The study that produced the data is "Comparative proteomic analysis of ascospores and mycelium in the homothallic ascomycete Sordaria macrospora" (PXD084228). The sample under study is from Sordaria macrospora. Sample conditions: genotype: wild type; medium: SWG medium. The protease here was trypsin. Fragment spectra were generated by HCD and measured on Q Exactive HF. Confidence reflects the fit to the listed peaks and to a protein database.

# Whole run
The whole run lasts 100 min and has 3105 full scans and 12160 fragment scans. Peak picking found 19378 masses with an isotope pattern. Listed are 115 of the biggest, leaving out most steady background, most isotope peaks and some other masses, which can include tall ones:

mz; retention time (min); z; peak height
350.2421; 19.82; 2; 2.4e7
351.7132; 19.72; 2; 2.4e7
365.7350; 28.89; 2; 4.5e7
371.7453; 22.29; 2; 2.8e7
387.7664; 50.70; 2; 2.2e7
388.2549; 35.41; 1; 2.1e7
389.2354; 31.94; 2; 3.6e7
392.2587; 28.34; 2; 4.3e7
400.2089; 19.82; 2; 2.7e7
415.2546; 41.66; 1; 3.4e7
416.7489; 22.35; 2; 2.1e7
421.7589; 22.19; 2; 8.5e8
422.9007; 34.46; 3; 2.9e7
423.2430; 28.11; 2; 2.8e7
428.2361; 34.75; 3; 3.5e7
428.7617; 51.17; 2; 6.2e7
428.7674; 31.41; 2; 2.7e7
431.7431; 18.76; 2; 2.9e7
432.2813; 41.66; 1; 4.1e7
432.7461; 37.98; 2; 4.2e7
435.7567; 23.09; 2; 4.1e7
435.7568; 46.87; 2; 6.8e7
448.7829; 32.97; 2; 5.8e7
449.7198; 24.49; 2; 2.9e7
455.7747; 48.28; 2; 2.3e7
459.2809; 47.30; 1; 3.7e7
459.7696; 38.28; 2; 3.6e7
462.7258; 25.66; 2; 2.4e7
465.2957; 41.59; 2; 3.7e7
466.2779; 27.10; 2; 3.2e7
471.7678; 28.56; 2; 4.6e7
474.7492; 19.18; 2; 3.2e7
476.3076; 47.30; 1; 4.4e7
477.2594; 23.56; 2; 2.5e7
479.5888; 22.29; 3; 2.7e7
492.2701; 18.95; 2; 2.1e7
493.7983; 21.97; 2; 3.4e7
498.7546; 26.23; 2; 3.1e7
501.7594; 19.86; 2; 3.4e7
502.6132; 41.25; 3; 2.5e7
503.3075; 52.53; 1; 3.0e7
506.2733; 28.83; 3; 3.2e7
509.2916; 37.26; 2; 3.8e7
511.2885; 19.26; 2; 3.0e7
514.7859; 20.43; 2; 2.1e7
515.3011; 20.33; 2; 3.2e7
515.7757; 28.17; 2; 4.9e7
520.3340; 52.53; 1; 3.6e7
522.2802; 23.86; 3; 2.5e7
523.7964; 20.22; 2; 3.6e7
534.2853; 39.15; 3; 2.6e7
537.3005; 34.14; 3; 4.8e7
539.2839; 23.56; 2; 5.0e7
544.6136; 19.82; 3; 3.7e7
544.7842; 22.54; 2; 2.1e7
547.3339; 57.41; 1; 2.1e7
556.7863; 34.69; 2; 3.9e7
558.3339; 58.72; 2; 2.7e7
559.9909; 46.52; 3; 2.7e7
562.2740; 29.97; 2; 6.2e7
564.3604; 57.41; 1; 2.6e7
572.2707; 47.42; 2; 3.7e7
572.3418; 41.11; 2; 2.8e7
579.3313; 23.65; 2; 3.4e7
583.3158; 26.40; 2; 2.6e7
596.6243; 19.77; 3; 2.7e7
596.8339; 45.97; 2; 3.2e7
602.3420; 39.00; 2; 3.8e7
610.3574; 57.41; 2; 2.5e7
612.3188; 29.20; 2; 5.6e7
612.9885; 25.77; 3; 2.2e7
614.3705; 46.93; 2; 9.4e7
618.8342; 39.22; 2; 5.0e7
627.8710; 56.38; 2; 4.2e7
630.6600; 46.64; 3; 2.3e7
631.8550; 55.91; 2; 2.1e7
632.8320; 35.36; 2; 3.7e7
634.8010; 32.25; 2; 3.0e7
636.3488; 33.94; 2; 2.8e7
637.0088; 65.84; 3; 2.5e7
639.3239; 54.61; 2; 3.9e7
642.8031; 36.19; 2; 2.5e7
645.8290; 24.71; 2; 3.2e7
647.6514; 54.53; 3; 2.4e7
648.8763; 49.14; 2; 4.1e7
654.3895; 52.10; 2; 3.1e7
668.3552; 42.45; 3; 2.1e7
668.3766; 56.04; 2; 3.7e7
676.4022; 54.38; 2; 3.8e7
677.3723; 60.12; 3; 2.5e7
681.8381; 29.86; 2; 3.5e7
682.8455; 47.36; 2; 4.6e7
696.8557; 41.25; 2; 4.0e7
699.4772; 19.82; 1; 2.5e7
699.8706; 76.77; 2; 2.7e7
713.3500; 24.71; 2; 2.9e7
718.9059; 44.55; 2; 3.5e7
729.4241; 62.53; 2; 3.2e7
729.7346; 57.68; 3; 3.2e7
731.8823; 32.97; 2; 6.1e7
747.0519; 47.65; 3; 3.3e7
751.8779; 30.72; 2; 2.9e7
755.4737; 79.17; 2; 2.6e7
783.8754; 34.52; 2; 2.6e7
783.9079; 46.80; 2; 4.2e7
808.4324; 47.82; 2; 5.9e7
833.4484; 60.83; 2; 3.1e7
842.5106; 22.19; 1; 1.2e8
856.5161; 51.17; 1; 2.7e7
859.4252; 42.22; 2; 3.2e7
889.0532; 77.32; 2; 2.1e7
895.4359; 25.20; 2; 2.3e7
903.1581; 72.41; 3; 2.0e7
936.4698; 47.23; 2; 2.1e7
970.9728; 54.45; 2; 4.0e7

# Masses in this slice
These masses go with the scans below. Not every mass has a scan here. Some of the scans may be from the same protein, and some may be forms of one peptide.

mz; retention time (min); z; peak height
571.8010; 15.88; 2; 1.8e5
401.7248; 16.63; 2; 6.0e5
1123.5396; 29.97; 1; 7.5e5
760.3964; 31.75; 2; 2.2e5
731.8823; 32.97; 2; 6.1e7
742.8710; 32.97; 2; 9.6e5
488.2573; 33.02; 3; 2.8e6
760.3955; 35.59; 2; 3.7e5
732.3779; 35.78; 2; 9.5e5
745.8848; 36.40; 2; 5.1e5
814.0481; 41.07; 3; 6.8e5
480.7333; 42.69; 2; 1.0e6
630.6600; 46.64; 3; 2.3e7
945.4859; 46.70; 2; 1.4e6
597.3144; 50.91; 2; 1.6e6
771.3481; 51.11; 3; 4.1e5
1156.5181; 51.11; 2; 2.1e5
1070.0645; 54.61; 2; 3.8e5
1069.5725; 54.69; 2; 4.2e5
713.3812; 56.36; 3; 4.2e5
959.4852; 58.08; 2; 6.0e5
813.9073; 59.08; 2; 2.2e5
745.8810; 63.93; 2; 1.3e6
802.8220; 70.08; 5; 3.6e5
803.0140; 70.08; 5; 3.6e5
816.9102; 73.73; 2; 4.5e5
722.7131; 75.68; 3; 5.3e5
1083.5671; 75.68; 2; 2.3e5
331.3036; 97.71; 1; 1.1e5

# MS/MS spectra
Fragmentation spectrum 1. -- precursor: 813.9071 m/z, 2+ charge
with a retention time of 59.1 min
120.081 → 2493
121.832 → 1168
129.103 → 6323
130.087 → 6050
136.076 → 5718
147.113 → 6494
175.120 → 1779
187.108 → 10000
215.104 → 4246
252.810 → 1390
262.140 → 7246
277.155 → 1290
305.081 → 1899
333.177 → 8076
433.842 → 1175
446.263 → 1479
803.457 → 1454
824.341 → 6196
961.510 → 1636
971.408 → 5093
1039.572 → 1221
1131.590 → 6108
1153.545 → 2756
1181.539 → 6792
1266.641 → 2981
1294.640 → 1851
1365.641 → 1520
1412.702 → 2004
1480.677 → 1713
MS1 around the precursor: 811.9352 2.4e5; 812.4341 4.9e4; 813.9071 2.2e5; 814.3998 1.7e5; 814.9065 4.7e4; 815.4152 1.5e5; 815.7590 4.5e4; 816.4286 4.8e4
Hits:
1. DVTGSQVDFPIIADK + a sodium ion in place of a proton (+21.982 Da) (site open) [0.90]
From: Thioredoxin domain-containing protein (SMACR_07435, A0A8S8ZLW2)
Assignments: 120.081 = F immonium | 129.103 = y1-18 | 130.087 = y1-17 | 147.113 = y1 | 187.108 = a2 | 215.104 = b2 | 262.140 = y2 | 333.177 = y3 | 446.263 = y4 | 803.457 = y7 | 824.341 = b8 | 971.408 = b9 | 1153.545 = a11 | 1181.539 = b11 | 1266.641 = a12 | 1294.640 = b12 | 1365.641 = b13 | 1412.702 = y13 | 1480.677 = b14

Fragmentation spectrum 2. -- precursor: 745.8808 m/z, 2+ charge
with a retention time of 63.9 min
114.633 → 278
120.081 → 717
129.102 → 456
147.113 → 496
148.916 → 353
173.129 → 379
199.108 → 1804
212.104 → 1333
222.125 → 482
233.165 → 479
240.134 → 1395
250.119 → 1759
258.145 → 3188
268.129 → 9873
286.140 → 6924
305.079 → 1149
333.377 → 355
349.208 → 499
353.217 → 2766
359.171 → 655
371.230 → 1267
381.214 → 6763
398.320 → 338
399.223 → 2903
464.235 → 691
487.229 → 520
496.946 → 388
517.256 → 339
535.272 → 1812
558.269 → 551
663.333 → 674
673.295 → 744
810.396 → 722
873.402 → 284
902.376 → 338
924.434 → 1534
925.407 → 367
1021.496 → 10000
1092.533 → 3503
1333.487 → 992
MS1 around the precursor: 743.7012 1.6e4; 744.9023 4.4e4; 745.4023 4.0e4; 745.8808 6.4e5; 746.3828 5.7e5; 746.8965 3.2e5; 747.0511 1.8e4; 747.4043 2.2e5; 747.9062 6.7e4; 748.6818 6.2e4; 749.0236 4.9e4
Hits:
1. [Formyl]-LGSIAPNFQADTTK [0.90]
From: Thioredoxin domain-containing protein (SMACR_07435, A0A8S8ZLW2)
Assignments: 120.081 = F immonium | 129.102 = y1-18 | 147.113 = y1 | 199.108 = b2 | 212.104 = internal PN | 258.145 = a3 | 268.129 = b3-18 | 286.140 = b3 | 349.208 = y3 | 359.171 = internal PNF | 371.230 = a4 | 381.214 = b4-18 | 399.223 = b4 | 464.235 = y4 | 487.229 = internal PNFQ | 535.272 = y5 | 558.269 = internal PNFQA | 663.333 = y6 | 673.295 = internal PNFQAD | 810.396 = y7 | 924.434 = y8 | 1021.496 = y9 | 1092.533 = y10

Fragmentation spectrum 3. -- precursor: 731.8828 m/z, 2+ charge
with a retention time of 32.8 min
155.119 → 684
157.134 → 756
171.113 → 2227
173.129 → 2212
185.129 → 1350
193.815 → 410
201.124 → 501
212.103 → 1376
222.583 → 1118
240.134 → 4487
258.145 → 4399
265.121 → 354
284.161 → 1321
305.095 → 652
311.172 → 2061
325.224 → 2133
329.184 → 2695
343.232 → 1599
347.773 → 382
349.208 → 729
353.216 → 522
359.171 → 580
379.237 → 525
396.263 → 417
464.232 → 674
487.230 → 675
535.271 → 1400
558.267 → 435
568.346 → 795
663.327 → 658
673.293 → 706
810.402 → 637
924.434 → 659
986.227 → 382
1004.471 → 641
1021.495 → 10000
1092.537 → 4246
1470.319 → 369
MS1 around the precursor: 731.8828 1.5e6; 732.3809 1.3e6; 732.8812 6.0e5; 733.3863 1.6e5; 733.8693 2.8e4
Against scan 2, this peptide measures about 28.00 Da lighter. Shared peaks include that scan's y3, y4, y5, y6, y7, y8, y9 and y10. Moved by the same mass: that scan's b2 to 171.113, b3 to 258.145.
Hits:
1. LGSIAPNFQADTTK [0.99]
From: Thioredoxin domain-containing protein (SMACR_07435, A0A8S8ZLW2)
Assignments: 157.134 = internal IA-28 | 171.113 = b2 | 173.129 = internal SI-28 | 185.129 = internal IA | 201.124 = internal SI | 212.103 = internal PN | 240.134 = b3-18 | 258.145 = b3 | 329.184 = internal GSIA | 349.208 = y3 | 353.216 = b4-18 | 359.171 = internal PNF | 464.232 = y4 | 487.230 = internal PNFQ | 535.271 = y5 | 558.267 = internal PNFQA | 663.327 = y6 | 673.293 = internal PNFQAD | 810.402 = y7 | 924.434 = y8 | 1004.471 = y9-17 | 1021.495 = y9 | 1092.537 = y10

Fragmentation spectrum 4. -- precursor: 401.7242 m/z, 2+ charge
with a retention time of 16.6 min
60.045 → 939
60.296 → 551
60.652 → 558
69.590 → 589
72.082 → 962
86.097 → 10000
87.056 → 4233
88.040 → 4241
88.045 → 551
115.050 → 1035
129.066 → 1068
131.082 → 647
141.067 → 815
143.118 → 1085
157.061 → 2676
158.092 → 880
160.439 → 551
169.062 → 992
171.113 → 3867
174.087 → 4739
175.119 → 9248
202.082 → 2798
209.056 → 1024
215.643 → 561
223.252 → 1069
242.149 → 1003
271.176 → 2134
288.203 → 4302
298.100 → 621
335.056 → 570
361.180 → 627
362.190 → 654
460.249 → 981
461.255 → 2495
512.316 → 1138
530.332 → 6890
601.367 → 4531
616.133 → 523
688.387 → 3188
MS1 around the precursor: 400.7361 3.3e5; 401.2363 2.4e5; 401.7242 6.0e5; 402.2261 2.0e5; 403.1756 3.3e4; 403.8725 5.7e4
Hits:
1. NSAEILR [0.99]
From: Thioredoxin domain-containing protein (SMACR_07435, A0A8S8ZLW2)
Assignments: 60.045 = S immonium | 86.097 = L/I immonium | 87.056 = a1 | 158.092 = y1-17 | 174.087 = a2 | 175.119 = y1 | 202.082 = b2 | 271.176 = y2-17 | 288.203 = y2 | 512.316 = y4-18 | 530.332 = y4 | 601.367 = y5

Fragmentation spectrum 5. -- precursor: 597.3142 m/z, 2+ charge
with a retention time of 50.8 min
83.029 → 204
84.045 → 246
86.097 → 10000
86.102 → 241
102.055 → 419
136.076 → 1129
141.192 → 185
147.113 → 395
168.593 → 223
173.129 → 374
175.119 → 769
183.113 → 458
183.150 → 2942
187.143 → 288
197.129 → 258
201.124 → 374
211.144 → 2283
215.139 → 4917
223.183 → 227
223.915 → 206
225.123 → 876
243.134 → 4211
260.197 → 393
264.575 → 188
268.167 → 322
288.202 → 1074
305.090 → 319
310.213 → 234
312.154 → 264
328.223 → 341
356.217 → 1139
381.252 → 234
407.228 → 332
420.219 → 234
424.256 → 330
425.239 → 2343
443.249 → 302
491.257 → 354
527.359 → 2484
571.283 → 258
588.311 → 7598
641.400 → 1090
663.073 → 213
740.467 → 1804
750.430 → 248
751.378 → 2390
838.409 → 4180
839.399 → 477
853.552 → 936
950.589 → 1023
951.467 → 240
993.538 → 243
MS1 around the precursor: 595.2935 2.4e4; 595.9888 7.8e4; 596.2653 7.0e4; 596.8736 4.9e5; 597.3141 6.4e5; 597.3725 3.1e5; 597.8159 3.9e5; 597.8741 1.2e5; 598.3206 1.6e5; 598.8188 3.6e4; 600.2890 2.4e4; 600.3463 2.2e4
Hits:
1. [Formyl]-TILSYPASTGR [0.80]
2. none of these [0.20]
From: Thioredoxin domain-containing protein (SMACR_07435, A0A8S8ZLW2), if the peptide is right
Assignments: 86.097 = L/I immonium | 102.055 = a1 | 136.076 = Y immonium | 173.129 = internal LS-28 | 175.119 = y1 | 183.113 = internal LS-18 | 201.124 = internal LS | 215.139 = a2 | 225.123 = b2-18 | 243.134 = b2 | 328.223 = a3 | 356.217 = b3 | 420.219 = y4 | 425.239 = b4-18 | 443.249 = b4 | 491.257 = y5 | 571.283 = y6-17 | 588.311 = y6 | 751.378 = y7 | 838.409 = y8

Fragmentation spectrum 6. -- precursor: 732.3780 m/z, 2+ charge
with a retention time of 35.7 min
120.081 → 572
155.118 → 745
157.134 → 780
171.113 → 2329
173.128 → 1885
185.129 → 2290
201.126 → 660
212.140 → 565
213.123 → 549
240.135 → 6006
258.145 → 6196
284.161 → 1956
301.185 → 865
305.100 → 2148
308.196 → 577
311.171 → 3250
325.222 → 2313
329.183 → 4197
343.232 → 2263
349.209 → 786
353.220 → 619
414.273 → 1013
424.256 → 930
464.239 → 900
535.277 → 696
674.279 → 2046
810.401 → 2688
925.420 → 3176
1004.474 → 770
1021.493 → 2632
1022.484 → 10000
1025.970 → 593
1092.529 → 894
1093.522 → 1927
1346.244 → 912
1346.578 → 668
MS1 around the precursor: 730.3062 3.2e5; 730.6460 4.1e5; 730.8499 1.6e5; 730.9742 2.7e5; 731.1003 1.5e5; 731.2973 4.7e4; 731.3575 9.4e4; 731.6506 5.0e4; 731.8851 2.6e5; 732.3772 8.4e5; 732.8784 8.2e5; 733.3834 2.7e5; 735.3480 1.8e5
Compared with scan 3, the neutral mass is about 0.99 Da heavier. Recurring here: that scan's b2, b3, y3, y4, y5 and y7. Moved by the same mass: that scan's y8 to 925.420, y9 to 1022.484, y10 to 1093.522.
Hits:
1. LGSIAPN[Deamidated]FQADTTK [0.98]
From: Thioredoxin domain-containing protein (SMACR_07435, A0A8S8ZLW2)
Assignments: 120.081 = F immonium | 157.134 = internal IA-28 | 171.113 = b2 | 173.128 = internal SI-28 | 185.129 = internal IA | 201.126 = internal SI | 240.135 = b3-18 | 258.145 = b3 | 329.183 = internal GSIA | 349.209 = y3 | 353.220 = b4-18 | 424.256 = b5-18 | 464.239 = y4 | 535.277 = y5 | 674.279 = internal PN[Deamidated]FQAD | 810.401 = y7 | 925.420 = y8 | 1004.474 = y9-18 | 1022.484 = y9 | 1093.522 = y10

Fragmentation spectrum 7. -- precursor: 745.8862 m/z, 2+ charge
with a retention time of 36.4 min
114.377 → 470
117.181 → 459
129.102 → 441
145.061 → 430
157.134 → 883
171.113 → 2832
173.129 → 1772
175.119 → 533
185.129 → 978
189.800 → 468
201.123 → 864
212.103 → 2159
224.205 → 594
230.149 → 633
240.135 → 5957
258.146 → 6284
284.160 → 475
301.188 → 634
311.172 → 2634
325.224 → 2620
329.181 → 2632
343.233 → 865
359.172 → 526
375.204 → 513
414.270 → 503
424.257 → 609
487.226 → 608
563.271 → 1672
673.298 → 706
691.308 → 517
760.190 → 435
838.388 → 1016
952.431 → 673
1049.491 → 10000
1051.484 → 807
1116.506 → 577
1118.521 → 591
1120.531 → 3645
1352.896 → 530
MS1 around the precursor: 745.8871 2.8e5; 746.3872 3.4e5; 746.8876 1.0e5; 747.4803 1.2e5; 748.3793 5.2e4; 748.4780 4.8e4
Against scan 3, this peptide measures about 28.01 Da heavier. Recurring here: that scan's b2 and b3. Moved by the same mass: scan 3's y5 to 563.271, y8 to 952.431, y9 to 1049.491, y10 to 1120.531.
Hits:
1. LGSIAPNFQADT[Formyl]TK [0.55]
2. LGSIAPNFQADTT[Formyl]K [0.30]
3. none of these [0.15]
The doubt is over which residue is modified.
From: Thioredoxin domain-containing protein (SMACR_07435, A0A8S8ZLW2)
Assignments (best match): 129.102 = y1-18 | 145.061 = internal GS | 157.134 = internal IA-28 | 171.113 = b2 | 173.129 = internal SI-28 | 185.129 = internal IA | 201.123 = internal SI | 212.103 = internal PN | 230.149 = a3 | 240.135 = b3-18 | 258.146 = b3 | 329.181 = internal GSIA | 359.172 = internal PNF | 424.257 = b5-18 | 563.271 = y5 | 673.298 = internal PNFQAD | 838.388 = y7 | 952.431 = y8 | 1049.491 = y9 | 1120.531 = y10

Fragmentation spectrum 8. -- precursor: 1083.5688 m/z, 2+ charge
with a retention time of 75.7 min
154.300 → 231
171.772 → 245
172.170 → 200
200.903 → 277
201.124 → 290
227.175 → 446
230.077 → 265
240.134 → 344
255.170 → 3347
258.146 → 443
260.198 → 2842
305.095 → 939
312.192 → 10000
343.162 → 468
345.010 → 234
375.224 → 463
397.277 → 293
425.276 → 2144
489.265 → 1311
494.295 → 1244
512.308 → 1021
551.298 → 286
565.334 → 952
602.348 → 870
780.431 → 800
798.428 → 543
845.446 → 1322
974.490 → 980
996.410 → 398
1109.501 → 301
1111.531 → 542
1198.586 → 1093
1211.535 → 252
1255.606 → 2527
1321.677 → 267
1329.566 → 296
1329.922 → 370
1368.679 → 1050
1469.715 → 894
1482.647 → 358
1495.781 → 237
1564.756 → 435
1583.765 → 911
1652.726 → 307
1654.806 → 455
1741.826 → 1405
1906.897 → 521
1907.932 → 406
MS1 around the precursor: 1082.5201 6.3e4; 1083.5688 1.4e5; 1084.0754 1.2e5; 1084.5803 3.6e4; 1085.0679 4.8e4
Hits:
1. [Formyl]-LIGLSANTLGSHEGWINDIK [0.85]
2. none of these [0.15]
From: Thioredoxin domain-containing protein (SMACR_07435, A0A8S8ZLW2)
Assignments: 201.124 = internal LS | 227.175 = a2 | 230.077 = internal ND | 240.134 = internal GLS-18 | 255.170 = b2 | 258.146 = internal GLS | 260.198 = y2 | 312.192 = b3 | 343.162 = internal IND | 375.224 = y3 | 397.277 = a4 | 425.276 = b4 | 489.265 = y4 | 494.295 = b5-18 | 512.308 = b5 | 565.334 = b6-18 | 602.348 = y5 | 780.431 = b8-18 | 798.428 = b8 | 845.446 = y7 | 974.490 = y8 | 1111.531 = y9 | 1198.586 = y10 | 1255.606 = y11 | 1321.677 = b13 | 1368.679 = y12 | 1469.715 = y13 | 1564.756 = b15 | 1583.765 = y14 | 1654.806 = y15 | 1741.826 = y16 | 1906.897 = b18

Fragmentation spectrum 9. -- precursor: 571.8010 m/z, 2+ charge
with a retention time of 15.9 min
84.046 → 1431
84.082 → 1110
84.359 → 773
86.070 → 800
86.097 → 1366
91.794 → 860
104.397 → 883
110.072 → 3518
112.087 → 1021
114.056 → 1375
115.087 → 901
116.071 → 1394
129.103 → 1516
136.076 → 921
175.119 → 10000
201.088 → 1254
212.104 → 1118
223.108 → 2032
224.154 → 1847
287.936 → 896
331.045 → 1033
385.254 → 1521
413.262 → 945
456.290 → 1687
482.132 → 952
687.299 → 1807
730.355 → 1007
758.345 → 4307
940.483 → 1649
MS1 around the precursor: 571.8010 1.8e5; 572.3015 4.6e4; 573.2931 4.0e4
Hits:
1. [Acetyl]-ASTDRNAPLR [0.99]
From: Thioredoxin domain-containing protein (SMACR_07435, A0A8S8ZLW2)
Assignments: 86.097 = L/I immonium | 112.087 = R-17 immonium | 114.056 = b1 | 175.119 = y1 | 201.088 = b2 | 385.254 = y3 | 456.290 = y4 | 687.299 = b6 | 758.345 = b7

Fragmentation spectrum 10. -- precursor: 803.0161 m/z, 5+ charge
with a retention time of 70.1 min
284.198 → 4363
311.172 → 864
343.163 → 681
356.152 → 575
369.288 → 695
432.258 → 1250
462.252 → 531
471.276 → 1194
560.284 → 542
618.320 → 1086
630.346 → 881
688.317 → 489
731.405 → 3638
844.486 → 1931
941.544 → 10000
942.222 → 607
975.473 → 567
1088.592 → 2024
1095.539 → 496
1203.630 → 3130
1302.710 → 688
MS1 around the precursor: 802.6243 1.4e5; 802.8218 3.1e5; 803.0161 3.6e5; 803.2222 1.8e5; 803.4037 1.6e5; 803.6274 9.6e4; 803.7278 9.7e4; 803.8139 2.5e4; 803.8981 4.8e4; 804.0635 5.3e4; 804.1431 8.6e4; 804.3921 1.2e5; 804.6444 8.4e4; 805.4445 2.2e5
Hits:
1. LIGLSAN[Deamidated]TLGSHEGWINDIKDVTGSQVDFPIIADKER picked at isotope +1 [0.35]
2. LIGLSANTLGSHEGWIN[Deamidated]DIKDVTGSQVDFPIIADKER picked at isotope +1 [0.35]
3. LIGLSANTLGSHEGWINDIKDVTGSQVDFPIIADKER picked at isotope +2 [0.10]
4. LIGLSANTLGSHEGWINDIKDVTGSQ[Deamidated]VDFPIIADKER picked at isotope +1 [0.10]
Either deamidation, or the instrument picked a heavier isotope.
From: Thioredoxin domain-containing protein (SMACR_07435, A0A8S8ZLW2)
Assignments (best match): 284.198 = b3 | 343.163 = internal IND | 432.258 = y3 | 471.276 = y8^2 | 618.320 = y5 | 731.405 = y6 | 844.486 = y7 | 941.544 = b10 | 1088.592 = y9 | 1203.630 = y10 | 1302.710 = y11

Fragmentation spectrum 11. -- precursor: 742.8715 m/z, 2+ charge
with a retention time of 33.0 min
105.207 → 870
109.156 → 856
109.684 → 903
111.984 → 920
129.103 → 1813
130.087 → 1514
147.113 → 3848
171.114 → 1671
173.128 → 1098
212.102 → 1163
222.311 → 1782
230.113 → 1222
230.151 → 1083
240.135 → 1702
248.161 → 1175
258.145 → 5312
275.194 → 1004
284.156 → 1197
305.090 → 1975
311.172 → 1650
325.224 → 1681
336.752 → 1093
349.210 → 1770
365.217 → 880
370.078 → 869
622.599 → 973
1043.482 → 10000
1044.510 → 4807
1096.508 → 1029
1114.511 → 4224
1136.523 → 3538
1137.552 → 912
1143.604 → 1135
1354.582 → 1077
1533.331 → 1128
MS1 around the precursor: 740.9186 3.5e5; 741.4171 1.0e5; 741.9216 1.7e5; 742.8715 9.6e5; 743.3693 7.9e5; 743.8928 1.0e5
Against scan 3, the neutral mass is about 21.98 Da heavier. Shared peaks include that scan's b2, b3 and y3. Moved by the same mass: scan 3's y9 to 1043.482, y10 to 1114.511.
Hits:
1. LGSIAPNFQADTTK with a sodium ion in place of a proton (+21.982 Da) (unlocalised) [0.90]
From: Thioredoxin domain-containing protein (SMACR_07435, A0A8S8ZLW2)
Assignments: 129.103 = y1-18 | 130.087 = y1-17 | 147.113 = y1 | 171.114 = b2 | 212.102 = internal PN | 230.151 = a3 | 240.135 = b3-18 | 248.161 = y2 | 258.145 = b3 | 349.210 = y3 | 1043.482 = y9 | 1096.508 = y10-18 | 1114.511 = y10 | 1136.523 = b11

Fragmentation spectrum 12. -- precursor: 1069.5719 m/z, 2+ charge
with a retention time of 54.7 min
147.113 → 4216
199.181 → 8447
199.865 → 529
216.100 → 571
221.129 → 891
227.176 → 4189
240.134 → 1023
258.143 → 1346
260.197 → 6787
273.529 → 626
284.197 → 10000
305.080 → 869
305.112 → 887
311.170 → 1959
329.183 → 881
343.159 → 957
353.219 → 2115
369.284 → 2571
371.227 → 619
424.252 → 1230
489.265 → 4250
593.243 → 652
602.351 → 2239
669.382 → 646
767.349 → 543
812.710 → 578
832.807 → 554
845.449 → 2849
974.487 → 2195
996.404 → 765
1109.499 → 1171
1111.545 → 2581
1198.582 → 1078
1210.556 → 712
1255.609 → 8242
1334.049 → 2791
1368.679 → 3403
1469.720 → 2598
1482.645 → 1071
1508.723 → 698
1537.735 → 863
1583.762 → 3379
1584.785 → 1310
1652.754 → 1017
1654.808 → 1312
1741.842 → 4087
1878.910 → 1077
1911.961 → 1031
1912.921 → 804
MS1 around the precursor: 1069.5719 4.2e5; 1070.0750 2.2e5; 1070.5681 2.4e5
Relative to scan 8, this peptide measures about 27.99 Da lighter. Shared peaks include that scan's y9, y10, y11, y12, y13, y14, y15 and y16. Moved by the same mass: that scan's b2 to 227.176, b3 to 284.197, b18 to 1878.910.
Hits:
1. LIGLSANTLGSHEGWINDIK [0.99]
From: Thioredoxin domain-containing protein (SMACR_07435, A0A8S8ZLW2)
Assignments: 147.113 = y1 | 199.181 = a2 | 227.176 = b2 | 240.134 = internal GLS-18 | 258.143 = internal GLS | 260.197 = y2 | 284.197 = b3 | 311.170 = internal NTL-18 | 329.183 = internal NTL | 343.159 = internal IND | 371.227 = internal IGLS | 489.265 = y4 | 602.351 = y5 | 669.382 = b7 | 845.449 = y7 | 974.487 = y8 | 1111.545 = y9 | 1198.582 = y10 | 1255.609 = y11 | 1368.679 = y12 | 1469.720 = y13 | 1583.762 = y14 | 1654.808 = y15 | 1741.842 = y16 | 1878.910 = b18 | 1911.961 = y18

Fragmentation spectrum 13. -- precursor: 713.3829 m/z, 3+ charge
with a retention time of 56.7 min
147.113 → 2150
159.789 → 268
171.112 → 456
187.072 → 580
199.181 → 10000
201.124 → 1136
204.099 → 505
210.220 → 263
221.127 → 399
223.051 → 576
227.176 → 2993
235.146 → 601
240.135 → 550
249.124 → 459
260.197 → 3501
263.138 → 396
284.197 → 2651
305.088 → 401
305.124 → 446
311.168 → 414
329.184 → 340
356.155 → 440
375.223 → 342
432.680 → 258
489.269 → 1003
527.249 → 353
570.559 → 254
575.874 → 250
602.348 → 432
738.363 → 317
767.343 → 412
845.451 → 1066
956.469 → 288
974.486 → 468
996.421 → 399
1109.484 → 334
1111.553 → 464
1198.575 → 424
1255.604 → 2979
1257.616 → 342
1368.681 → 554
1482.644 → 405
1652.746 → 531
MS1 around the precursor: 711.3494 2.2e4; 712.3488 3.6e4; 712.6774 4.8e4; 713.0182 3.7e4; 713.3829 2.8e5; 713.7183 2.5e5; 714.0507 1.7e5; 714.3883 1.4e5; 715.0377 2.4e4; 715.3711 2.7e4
Same neutral mass as scan 12, in a different charge state, but 2 min later. The peaks in common include that scan's y4, y5, y7, y8, y9, y10, y11 and y12.
Hits:
1. LIGLSANTLGSHEGWINDIK [0.99]
From: Thioredoxin domain-containing protein (SMACR_07435, A0A8S8ZLW2)
Assignments: 147.113 = y1 | 171.112 = internal IG | 187.072 = internal EG | 199.181 = a2 | 201.124 = internal LS | 227.176 = b2 | 260.197 = y2 | 284.197 = b3 | 311.168 = internal NTL-18 | 329.184 = internal NTL | 375.223 = y3 | 489.269 = y4 | 602.348 = y5 | 845.451 = y7 | 956.469 = y18^2 | 974.486 = y8 | 1111.553 = y9 | 1198.575 = y10 | 1255.604 = y11 | 1368.681 = y12

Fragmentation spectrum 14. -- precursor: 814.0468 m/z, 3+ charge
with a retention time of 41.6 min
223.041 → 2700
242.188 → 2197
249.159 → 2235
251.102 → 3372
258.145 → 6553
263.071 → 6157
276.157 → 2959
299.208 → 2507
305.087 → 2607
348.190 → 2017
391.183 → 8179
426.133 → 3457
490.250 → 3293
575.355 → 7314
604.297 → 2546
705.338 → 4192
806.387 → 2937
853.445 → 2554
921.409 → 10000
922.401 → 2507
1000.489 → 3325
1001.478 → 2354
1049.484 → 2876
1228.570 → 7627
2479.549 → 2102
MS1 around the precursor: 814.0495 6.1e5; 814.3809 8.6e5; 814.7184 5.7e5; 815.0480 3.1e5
Hits:
1. KVAYLYDM[Oxidation]IDYQDTTNVDEK [0.99]
From: Thioredoxin domain-containing protein (SMACR_07435, A0A8S8ZLW2)
Assignments: 258.145 = y2-18 | 263.071 = internal DM[Oxidation] | 276.157 = y2 | 299.208 = b3 | 348.190 = internal AYL | 391.183 = y3 | 426.133 = internal YDM[Oxidation] | 490.250 = y4 | 575.355 = b5 | 604.297 = y5 | 705.338 = y6 | 806.387 = y7 | 853.445 = b7 | 921.409 = y8 | 1000.489 = b8 | 1049.484 = y9 | 1228.570 = b10

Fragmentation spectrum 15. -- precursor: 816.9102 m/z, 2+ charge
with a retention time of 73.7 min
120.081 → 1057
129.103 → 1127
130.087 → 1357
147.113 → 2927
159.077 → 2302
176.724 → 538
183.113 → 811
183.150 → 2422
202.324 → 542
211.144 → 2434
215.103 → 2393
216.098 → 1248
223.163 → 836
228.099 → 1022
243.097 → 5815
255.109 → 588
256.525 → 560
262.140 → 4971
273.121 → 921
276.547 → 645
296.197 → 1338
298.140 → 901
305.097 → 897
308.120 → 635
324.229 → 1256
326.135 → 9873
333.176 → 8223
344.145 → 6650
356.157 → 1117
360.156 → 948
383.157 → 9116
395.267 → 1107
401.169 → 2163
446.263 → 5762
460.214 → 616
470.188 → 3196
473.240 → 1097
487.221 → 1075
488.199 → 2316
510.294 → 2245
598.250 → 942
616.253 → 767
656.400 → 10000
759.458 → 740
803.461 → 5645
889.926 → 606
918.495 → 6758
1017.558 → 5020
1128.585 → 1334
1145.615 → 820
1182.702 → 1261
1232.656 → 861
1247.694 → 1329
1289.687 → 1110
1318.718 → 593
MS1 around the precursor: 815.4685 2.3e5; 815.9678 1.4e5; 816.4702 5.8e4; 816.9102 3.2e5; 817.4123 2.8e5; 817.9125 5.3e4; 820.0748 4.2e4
Against scan 1, this peptide measures about 6.01 Da heavier. Shared peaks include that scan's y1, y2, y3, y4 and y7.
Hits:
1. [Formyl]-DVTGSQVDFPIIADK [0.90]
From: Thioredoxin domain-containing protein (SMACR_07435, A0A8S8ZLW2)
Assignments: 120.081 = F immonium | 129.103 = y1-18 | 130.087 = y1-17 | 147.113 = y1 | 159.077 = internal TG | 183.150 = internal PI-28 | 211.144 = internal PI | 215.103 = a2 | 216.098 = internal SQ | 243.097 = b2 | 255.109 = internal GSQ-18 | 262.140 = y2 | 273.121 = internal GSQ | 324.229 = internal PII | 326.135 = b3-18 | 333.176 = y3 | 344.145 = b3 | 360.156 = internal DFP | 383.157 = b4-18 | 395.267 = internal PIIA | 401.169 = b4 | 446.263 = y4 | 470.188 = b5-18 | 473.240 = internal DFPI | 488.199 = b5 | 510.294 = internal PIIAD | 598.250 = b6-18 | 616.253 = b6 | 656.400 = y6 | 803.461 = y7 | 918.495 = y8 | 1017.558 = y9 | 1128.585 = y10-17 | 1145.615 = y10 | 1232.656 = y11 | 1289.687 = y12

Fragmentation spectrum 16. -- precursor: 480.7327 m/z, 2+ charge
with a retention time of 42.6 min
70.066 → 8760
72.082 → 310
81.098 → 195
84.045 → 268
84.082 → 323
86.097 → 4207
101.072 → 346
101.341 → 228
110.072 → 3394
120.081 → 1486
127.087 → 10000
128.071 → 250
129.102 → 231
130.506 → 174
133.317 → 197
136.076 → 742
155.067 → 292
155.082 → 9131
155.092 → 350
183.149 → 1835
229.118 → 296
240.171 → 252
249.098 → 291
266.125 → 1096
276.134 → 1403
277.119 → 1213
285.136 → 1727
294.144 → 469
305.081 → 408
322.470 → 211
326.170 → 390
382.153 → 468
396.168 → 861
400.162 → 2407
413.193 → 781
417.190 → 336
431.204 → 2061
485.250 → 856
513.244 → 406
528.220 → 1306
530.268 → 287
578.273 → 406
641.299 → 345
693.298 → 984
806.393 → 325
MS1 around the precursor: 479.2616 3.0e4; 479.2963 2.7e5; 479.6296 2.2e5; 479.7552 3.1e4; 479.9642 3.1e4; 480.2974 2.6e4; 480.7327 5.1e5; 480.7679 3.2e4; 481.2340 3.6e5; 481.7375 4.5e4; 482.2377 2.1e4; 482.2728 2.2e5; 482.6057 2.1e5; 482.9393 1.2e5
Hits:
1. GPIDFHQF [0.99]
From: Thioredoxin domain-containing protein (SMACR_07435, A0A8S8ZLW2)
Assignments: 70.066 = P immonium | 84.045 = Q-17 immonium | 86.097 = L/I immonium | 101.072 = Q immonium | 110.072 = H immonium | 120.081 = F immonium | 127.087 = a2 | 155.082 = b2 | 229.118 = internal ID | 240.171 = a3 | 266.125 = internal HQ | 276.134 = y2-18 | 277.119 = y2-17 | 285.136 = internal FH | 294.144 = y2 | 326.170 = internal PID | 400.162 = internal DFH | 413.193 = y3-18 | 431.204 = y3 | 513.244 = internal IDFH | 528.220 = internal DFHQ | 530.268 = b5 | 578.273 = y4 | 693.298 = y5 | 806.393 = y6

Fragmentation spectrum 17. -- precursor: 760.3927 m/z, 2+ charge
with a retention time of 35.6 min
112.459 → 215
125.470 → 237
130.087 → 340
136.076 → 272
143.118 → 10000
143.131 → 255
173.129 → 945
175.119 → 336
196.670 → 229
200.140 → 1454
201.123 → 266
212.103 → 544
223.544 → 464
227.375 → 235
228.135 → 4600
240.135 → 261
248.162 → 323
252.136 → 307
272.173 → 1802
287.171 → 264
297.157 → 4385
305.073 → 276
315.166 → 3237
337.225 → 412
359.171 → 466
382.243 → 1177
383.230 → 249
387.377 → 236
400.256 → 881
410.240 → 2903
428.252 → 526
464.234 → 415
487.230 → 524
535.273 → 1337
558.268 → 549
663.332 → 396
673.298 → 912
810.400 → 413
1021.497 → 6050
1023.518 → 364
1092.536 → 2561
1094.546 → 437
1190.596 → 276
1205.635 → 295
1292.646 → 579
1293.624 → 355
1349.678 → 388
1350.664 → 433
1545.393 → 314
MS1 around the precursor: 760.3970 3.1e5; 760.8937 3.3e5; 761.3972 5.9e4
Compared with scan 3, this peptide measures about 57.02 Da heavier. Recurring here: that scan's y4, y5, y6, y7, y9 and y10. Moved by the same mass: scan 3's b2 to 228.135, b3 to 315.166.
Hits:
1. [Carbamidomethyl]-LGSIAPNFQADTTK [0.90]
From: Thioredoxin domain-containing protein (SMACR_07435, A0A8S8ZLW2)
Assignments: 130.087 = y1-17 | 143.118 = a1 | 173.129 = internal SI-28 | 200.140 = a2 | 201.123 = internal SI | 212.103 = internal PN | 228.135 = b2 | 248.162 = y2 | 287.171 = a3 | 297.157 = b3-18 | 315.166 = b3 | 359.171 = internal PNF | 400.256 = a4 | 410.240 = b4-18 | 428.252 = b4 | 464.234 = y4 | 487.230 = internal PNFQ | 535.273 = y5 | 558.268 = internal PNFQA | 663.332 = y6 | 673.298 = internal PNFQAD | 810.400 = y7 | 1021.497 = y9 | 1092.536 = y10 | 1292.646 = y12 | 1349.678 = y13

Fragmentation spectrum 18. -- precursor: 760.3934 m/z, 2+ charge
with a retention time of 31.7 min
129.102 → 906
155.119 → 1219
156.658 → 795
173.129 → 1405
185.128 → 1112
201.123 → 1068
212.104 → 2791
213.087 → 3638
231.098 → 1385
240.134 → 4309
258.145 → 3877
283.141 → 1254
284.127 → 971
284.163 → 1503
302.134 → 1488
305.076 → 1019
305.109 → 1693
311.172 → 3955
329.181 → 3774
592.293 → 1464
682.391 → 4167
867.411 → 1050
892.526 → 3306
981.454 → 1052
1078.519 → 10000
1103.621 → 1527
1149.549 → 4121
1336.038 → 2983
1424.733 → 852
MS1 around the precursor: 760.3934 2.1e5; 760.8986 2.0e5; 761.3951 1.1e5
Hits:
1. LGSIAPNFQAD[Carbamidomethyl]TTK [0.35]
2. none of these [0.65]
From: Thioredoxin domain-containing protein (SMACR_07435, A0A8S8ZLW2), if the peptide is right
Assignments: 129.102 = y1-18 | 240.134 = b3-18 | 258.145 = b3 | 283.141 = internal APN | 329.181 = internal GSIA | 592.293 = y5 | 867.411 = y7 | 981.454 = y8 | 1078.519 = y9 | 1149.549 = y10

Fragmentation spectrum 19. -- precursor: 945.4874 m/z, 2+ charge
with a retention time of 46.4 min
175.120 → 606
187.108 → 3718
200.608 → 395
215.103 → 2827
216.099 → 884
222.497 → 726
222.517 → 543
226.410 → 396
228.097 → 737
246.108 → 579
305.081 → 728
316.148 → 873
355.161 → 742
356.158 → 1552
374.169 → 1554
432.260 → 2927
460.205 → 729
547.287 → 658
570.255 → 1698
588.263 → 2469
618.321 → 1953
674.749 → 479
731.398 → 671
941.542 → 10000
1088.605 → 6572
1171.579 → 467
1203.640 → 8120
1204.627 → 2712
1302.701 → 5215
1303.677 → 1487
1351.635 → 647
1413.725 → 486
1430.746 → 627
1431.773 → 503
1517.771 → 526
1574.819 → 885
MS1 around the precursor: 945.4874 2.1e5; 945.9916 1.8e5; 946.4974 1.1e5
Hits:
1. DVTGSQVDFPIIADKER [0.99]
From: Thioredoxin domain-containing protein (SMACR_07435, A0A8S8ZLW2)
Assignments: 175.120 = y1 | 187.108 = a2 | 215.103 = b2 | 216.099 = internal SQ | 228.097 = internal TGS-18 | 246.108 = internal TGS | 316.148 = b3 | 355.161 = b4-18 | 374.169 = internal TGSQ | 432.260 = y3 | 460.205 = b5 | 547.287 = y4 | 570.255 = b6-18 | 588.263 = b6 | 618.321 = y5 | 731.398 = y6 | 941.542 = y8 | 1088.605 = y9 | 1203.640 = y10 | 1302.701 = y11 | 1413.725 = y12-17 | 1430.746 = y12 | 1517.771 = y13 | 1574.819 = y14

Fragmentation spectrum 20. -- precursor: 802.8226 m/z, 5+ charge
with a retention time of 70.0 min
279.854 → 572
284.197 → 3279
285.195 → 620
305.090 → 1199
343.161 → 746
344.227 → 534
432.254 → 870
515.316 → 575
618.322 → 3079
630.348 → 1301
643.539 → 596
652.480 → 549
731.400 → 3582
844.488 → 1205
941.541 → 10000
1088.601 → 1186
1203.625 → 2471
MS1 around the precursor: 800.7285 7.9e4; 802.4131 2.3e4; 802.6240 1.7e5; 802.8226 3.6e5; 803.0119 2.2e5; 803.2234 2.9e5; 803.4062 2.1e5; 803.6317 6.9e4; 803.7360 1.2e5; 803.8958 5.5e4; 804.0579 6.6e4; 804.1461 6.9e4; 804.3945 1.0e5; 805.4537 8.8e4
Hits:
1. LIGLSANTLGSHEGWINDIKDVTGSQVDFPIIADKER picked at isotope +1 [0.50]
2. none of these [0.50]
From: Thioredoxin domain-containing protein (SMACR_07435, A0A8S8ZLW2), if the peptide is right
Assignments: 284.197 = b3 | 343.161 = internal IND | 432.254 = y3 | 618.322 = y5 | 731.400 = y6 | 844.488 = y7 | 941.541 = y8 | 1088.601 = y9 | 1203.625 = y10

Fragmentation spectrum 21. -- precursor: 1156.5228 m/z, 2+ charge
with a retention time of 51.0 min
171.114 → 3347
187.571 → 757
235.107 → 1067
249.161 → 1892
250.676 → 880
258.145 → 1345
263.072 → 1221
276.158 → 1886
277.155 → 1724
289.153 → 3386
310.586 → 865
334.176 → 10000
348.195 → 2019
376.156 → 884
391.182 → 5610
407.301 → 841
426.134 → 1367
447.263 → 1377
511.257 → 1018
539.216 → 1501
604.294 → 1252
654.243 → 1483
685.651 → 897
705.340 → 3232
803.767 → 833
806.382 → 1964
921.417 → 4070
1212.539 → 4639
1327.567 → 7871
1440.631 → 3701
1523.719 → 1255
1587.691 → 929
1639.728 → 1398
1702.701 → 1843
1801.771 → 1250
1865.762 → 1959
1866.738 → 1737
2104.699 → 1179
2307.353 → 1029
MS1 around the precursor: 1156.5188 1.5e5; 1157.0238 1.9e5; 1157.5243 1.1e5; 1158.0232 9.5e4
Against scan 14, the neutral mass is about 128.09 Da lighter. The peaks in common include that scan's y2, y3, y5, y6, y7 and y8. Moved by the same mass: that scan's b5 to 447.263 (b4 here).
Hits:
1. VAYLYDM[Oxidation]IDYQDTTNVDEK [0.99]
From: Thioredoxin domain-containing protein (SMACR_07435, A0A8S8ZLW2)
Assignments: 171.114 = b2 | 235.107 = internal AY | 249.161 = internal YL-28 | 258.145 = y2-18 | 263.072 = internal DM[Oxidation] | 276.158 = y2 | 277.155 = internal YL | 334.176 = b3 | 348.195 = internal AYL | 376.156 = internal DM[Oxidation]I | 391.182 = y3 | 426.134 = internal YDM[Oxidation] | 447.263 = b4 | 511.257 = internal AYLY | 539.216 = internal LYDM[Oxidation] | 604.294 = y5 | 705.340 = y6 | 806.382 = y7 | 921.417 = y8 | 1212.539 = y10 | 1327.567 = y11 | 1440.631 = y12 | 1587.691 = y13 | 1702.701 = y14 | 1801.771 = y15-64 | 1865.762 = y15

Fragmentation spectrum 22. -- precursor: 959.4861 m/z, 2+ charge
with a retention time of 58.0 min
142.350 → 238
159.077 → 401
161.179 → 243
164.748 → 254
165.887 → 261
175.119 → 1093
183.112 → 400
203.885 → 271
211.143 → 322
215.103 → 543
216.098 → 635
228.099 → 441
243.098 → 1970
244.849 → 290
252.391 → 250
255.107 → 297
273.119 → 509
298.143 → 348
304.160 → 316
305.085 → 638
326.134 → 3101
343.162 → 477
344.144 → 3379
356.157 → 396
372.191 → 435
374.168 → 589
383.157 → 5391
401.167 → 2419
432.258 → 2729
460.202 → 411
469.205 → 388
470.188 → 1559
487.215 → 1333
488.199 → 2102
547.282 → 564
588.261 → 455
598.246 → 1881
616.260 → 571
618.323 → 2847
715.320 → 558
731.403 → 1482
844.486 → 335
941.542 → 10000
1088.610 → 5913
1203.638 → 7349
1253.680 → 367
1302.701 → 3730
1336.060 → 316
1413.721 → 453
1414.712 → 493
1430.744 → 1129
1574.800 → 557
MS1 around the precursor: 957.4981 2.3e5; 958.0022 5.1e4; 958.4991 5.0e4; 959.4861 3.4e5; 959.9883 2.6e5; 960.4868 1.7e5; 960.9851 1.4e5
Against scan 19, the neutral mass is about 28.00 Da heavier. Shared peaks include scan 19's y5, y6, y8, y9, y10, y11, y12 and y14. Moved by the same mass: that scan's b2 to 243.098, b3 to 344.144, b5 to 488.199, b6 to 616.260.
Hits:
1. [Formyl]-DVTGSQVDFPIIADKER [0.90]
From: Thioredoxin domain-containing protein (SMACR_07435, A0A8S8ZLW2)
Assignments: 159.077 = internal TG | 175.119 = y1 | 211.143 = internal PI | 215.103 = a2 | 216.098 = internal SQ | 243.098 = b2 | 255.107 = internal GSQ-18 | 273.119 = internal GSQ | 304.160 = y2 | 326.134 = b3-18 | 343.162 = internal QVD | 344.144 = b3 | 374.168 = internal TGSQ | 383.157 = b4-18 | 401.167 = b4 | 432.258 = y3 | 460.202 = a5 | 470.188 = b5-18 | 488.199 = b5 | 547.282 = y4 | 588.261 = a6 | 598.246 = b6-18 | 616.260 = b6 | 618.323 = y5 | 715.320 = b7 | 731.403 = y6 | 844.486 = y7 | 941.542 = y8 | 1088.610 = y9 | 1203.638 = y10 | 1302.701 = y11 | 1413.721 = y12-17 | 1430.744 = y12 | 1574.800 = y14

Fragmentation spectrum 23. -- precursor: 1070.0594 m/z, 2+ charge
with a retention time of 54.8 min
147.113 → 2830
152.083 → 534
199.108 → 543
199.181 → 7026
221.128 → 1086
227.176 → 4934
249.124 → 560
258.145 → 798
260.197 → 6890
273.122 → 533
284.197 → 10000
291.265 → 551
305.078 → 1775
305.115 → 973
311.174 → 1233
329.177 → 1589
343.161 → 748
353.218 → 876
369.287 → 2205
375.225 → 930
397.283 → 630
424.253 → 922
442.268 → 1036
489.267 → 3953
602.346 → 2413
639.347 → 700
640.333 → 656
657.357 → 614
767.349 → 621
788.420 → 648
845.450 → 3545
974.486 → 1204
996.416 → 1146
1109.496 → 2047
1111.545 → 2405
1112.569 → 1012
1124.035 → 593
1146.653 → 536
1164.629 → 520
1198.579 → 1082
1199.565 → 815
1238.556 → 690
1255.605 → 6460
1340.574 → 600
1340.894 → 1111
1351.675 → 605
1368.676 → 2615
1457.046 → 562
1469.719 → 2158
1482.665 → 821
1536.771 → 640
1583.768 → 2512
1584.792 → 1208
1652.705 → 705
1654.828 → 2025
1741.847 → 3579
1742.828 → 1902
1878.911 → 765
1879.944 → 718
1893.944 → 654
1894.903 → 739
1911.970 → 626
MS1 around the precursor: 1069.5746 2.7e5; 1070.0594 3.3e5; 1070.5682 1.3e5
Hits:
1. LIGLSANTLGSHEGWINDIK picked at isotope +1 [0.90]
From: Thioredoxin domain-containing protein (SMACR_07435, A0A8S8ZLW2)
Assignments: 147.113 = y1 | 199.181 = a2 | 227.176 = b2 | 258.145 = internal GLS | 260.197 = y2 | 284.197 = b3 | 343.161 = internal IND | 369.287 = a4 | 375.225 = y3 | 397.283 = b4 | 489.267 = y4 | 602.346 = y5 | 788.420 = y6 | 845.450 = y7 | 974.486 = y8 | 1111.545 = y9 | 1164.629 = b12 | 1198.579 = y10 | 1238.556 = y11-17 | 1255.605 = y11 | 1351.675 = y12-17 | 1368.676 = y12 | 1469.719 = y13 | 1536.771 = b15 | 1583.768 = y14 | 1654.828 = y15 | 1741.847 = y16 | 1878.911 = b18 | 1893.944 = y18-18 | 1894.903 = y18-17 | 1911.970 = y18

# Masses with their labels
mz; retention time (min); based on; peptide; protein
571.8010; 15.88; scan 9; [Acetyl]-ASTDRNAPLR; Thioredoxin domain-containing protein (A0A8S8ZLW2)
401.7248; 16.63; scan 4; NSAEILR; Thioredoxin domain-containing protein (A0A8S8ZLW2)
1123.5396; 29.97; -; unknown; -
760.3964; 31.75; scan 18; LGSIAPNFQAD[Carbamidomethyl]TTK (only a guess); Thioredoxin domain-containing protein (A0A8S8ZLW2), if the peptide is right
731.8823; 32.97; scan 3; LGSIAPNFQADTTK; Thioredoxin domain-containing protein (A0A8S8ZLW2)
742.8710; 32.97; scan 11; LGSIAPNFQADTTK with a sodium ion in place of a proton (+21.982 Da) (unlocalised); Thioredoxin domain-containing protein (A0A8S8ZLW2)
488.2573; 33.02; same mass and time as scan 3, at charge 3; LGSIAPNFQADTTK; Thioredoxin domain-containing protein (A0A8S8ZLW2)
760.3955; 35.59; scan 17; [Carbamidomethyl]-LGSIAPNFQADTTK; Thioredoxin domain-containing protein (A0A8S8ZLW2)
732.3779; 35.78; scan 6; LGSIAPN[Deamidated]FQADTTK; Thioredoxin domain-containing protein (A0A8S8ZLW2)
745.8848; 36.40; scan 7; LGSIAPNFQADT[Formyl]TK (site uncertain); Thioredoxin domain-containing protein (A0A8S8ZLW2)
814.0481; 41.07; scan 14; KVAYLYDM[Oxidation]IDYQDTTNVDEK; Thioredoxin domain-containing protein (A0A8S8ZLW2)
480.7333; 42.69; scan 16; GPIDFHQF; Thioredoxin domain-containing protein (A0A8S8ZLW2)
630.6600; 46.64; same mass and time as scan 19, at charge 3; DVTGSQVDFPIIADKER; Thioredoxin domain-containing protein (A0A8S8ZLW2)
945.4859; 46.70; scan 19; DVTGSQVDFPIIADKER; Thioredoxin domain-containing protein (A0A8S8ZLW2)
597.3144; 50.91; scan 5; [Formyl]-TILSYPASTGR (uncertain); Thioredoxin domain-containing protein (A0A8S8ZLW2), if the peptide is right
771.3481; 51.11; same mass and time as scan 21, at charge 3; VAYLYDM[Oxidation]IDYQDTTNVDEK; Thioredoxin domain-containing protein (A0A8S8ZLW2)
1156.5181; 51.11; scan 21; VAYLYDM[Oxidation]IDYQDTTNVDEK; Thioredoxin domain-containing protein (A0A8S8ZLW2)
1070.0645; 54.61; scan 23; LIGLSANTLGSHEGWINDIK picked at isotope +1; Thioredoxin domain-containing protein (A0A8S8ZLW2)
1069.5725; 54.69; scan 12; LIGLSANTLGSHEGWINDIK; Thioredoxin domain-containing protein (A0A8S8ZLW2)
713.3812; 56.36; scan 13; LIGLSANTLGSHEGWINDIK; Thioredoxin domain-containing protein (A0A8S8ZLW2)
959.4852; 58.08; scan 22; [Formyl]-DVTGSQVDFPIIADKER; Thioredoxin domain-containing protein (A0A8S8ZLW2)
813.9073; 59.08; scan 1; DVTGSQVDFPIIADK, carrying a sodium ion in place of a proton (+21.982 Da) at an undetermined site; Thioredoxin domain-containing protein (A0A8S8ZLW2)
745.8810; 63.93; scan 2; [Formyl]-LGSIAPNFQADTTK; Thioredoxin domain-containing protein (A0A8S8ZLW2)
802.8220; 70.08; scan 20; LIGLSANTLGSHEGWINDIKDVTGSQVDFPIIADKER picked at isotope +1 (uncertain); Thioredoxin domain-containing protein (A0A8S8ZLW2), if the peptide is right
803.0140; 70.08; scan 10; LIGLSAN[Deamidated]TLGSHEGWINDIKDVTGSQVDFPIIADKER picked at isotope +1 (uncertain); Thioredoxin domain-containing protein (A0A8S8ZLW2)
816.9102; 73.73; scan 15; [Formyl]-DVTGSQVDFPIIADK; Thioredoxin domain-containing protein (A0A8S8ZLW2)
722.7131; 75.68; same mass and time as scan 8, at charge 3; [Formyl]-LIGLSANTLGSHEGWINDIK; Thioredoxin domain-containing protein (A0A8S8ZLW2)
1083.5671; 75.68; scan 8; [Formyl]-LIGLSANTLGSHEGWINDIK; Thioredoxin domain-containing protein (A0A8S8ZLW2)
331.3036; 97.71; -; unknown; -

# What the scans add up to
- Scans 1, 2, 3, 4, 6, 7, 8, 9, 10, 11, 12, 13, 14, 15, 16, 17, 19, 21, 22 and 23: 10 peptides of Thioredoxin domain-containing protein (SMACR_07435, A0A8S8ZLW2). These scans cover residues 2-33, 73-129 and 160-166 of its 225 residues. Scans 5, 18 and 20 may belong here too.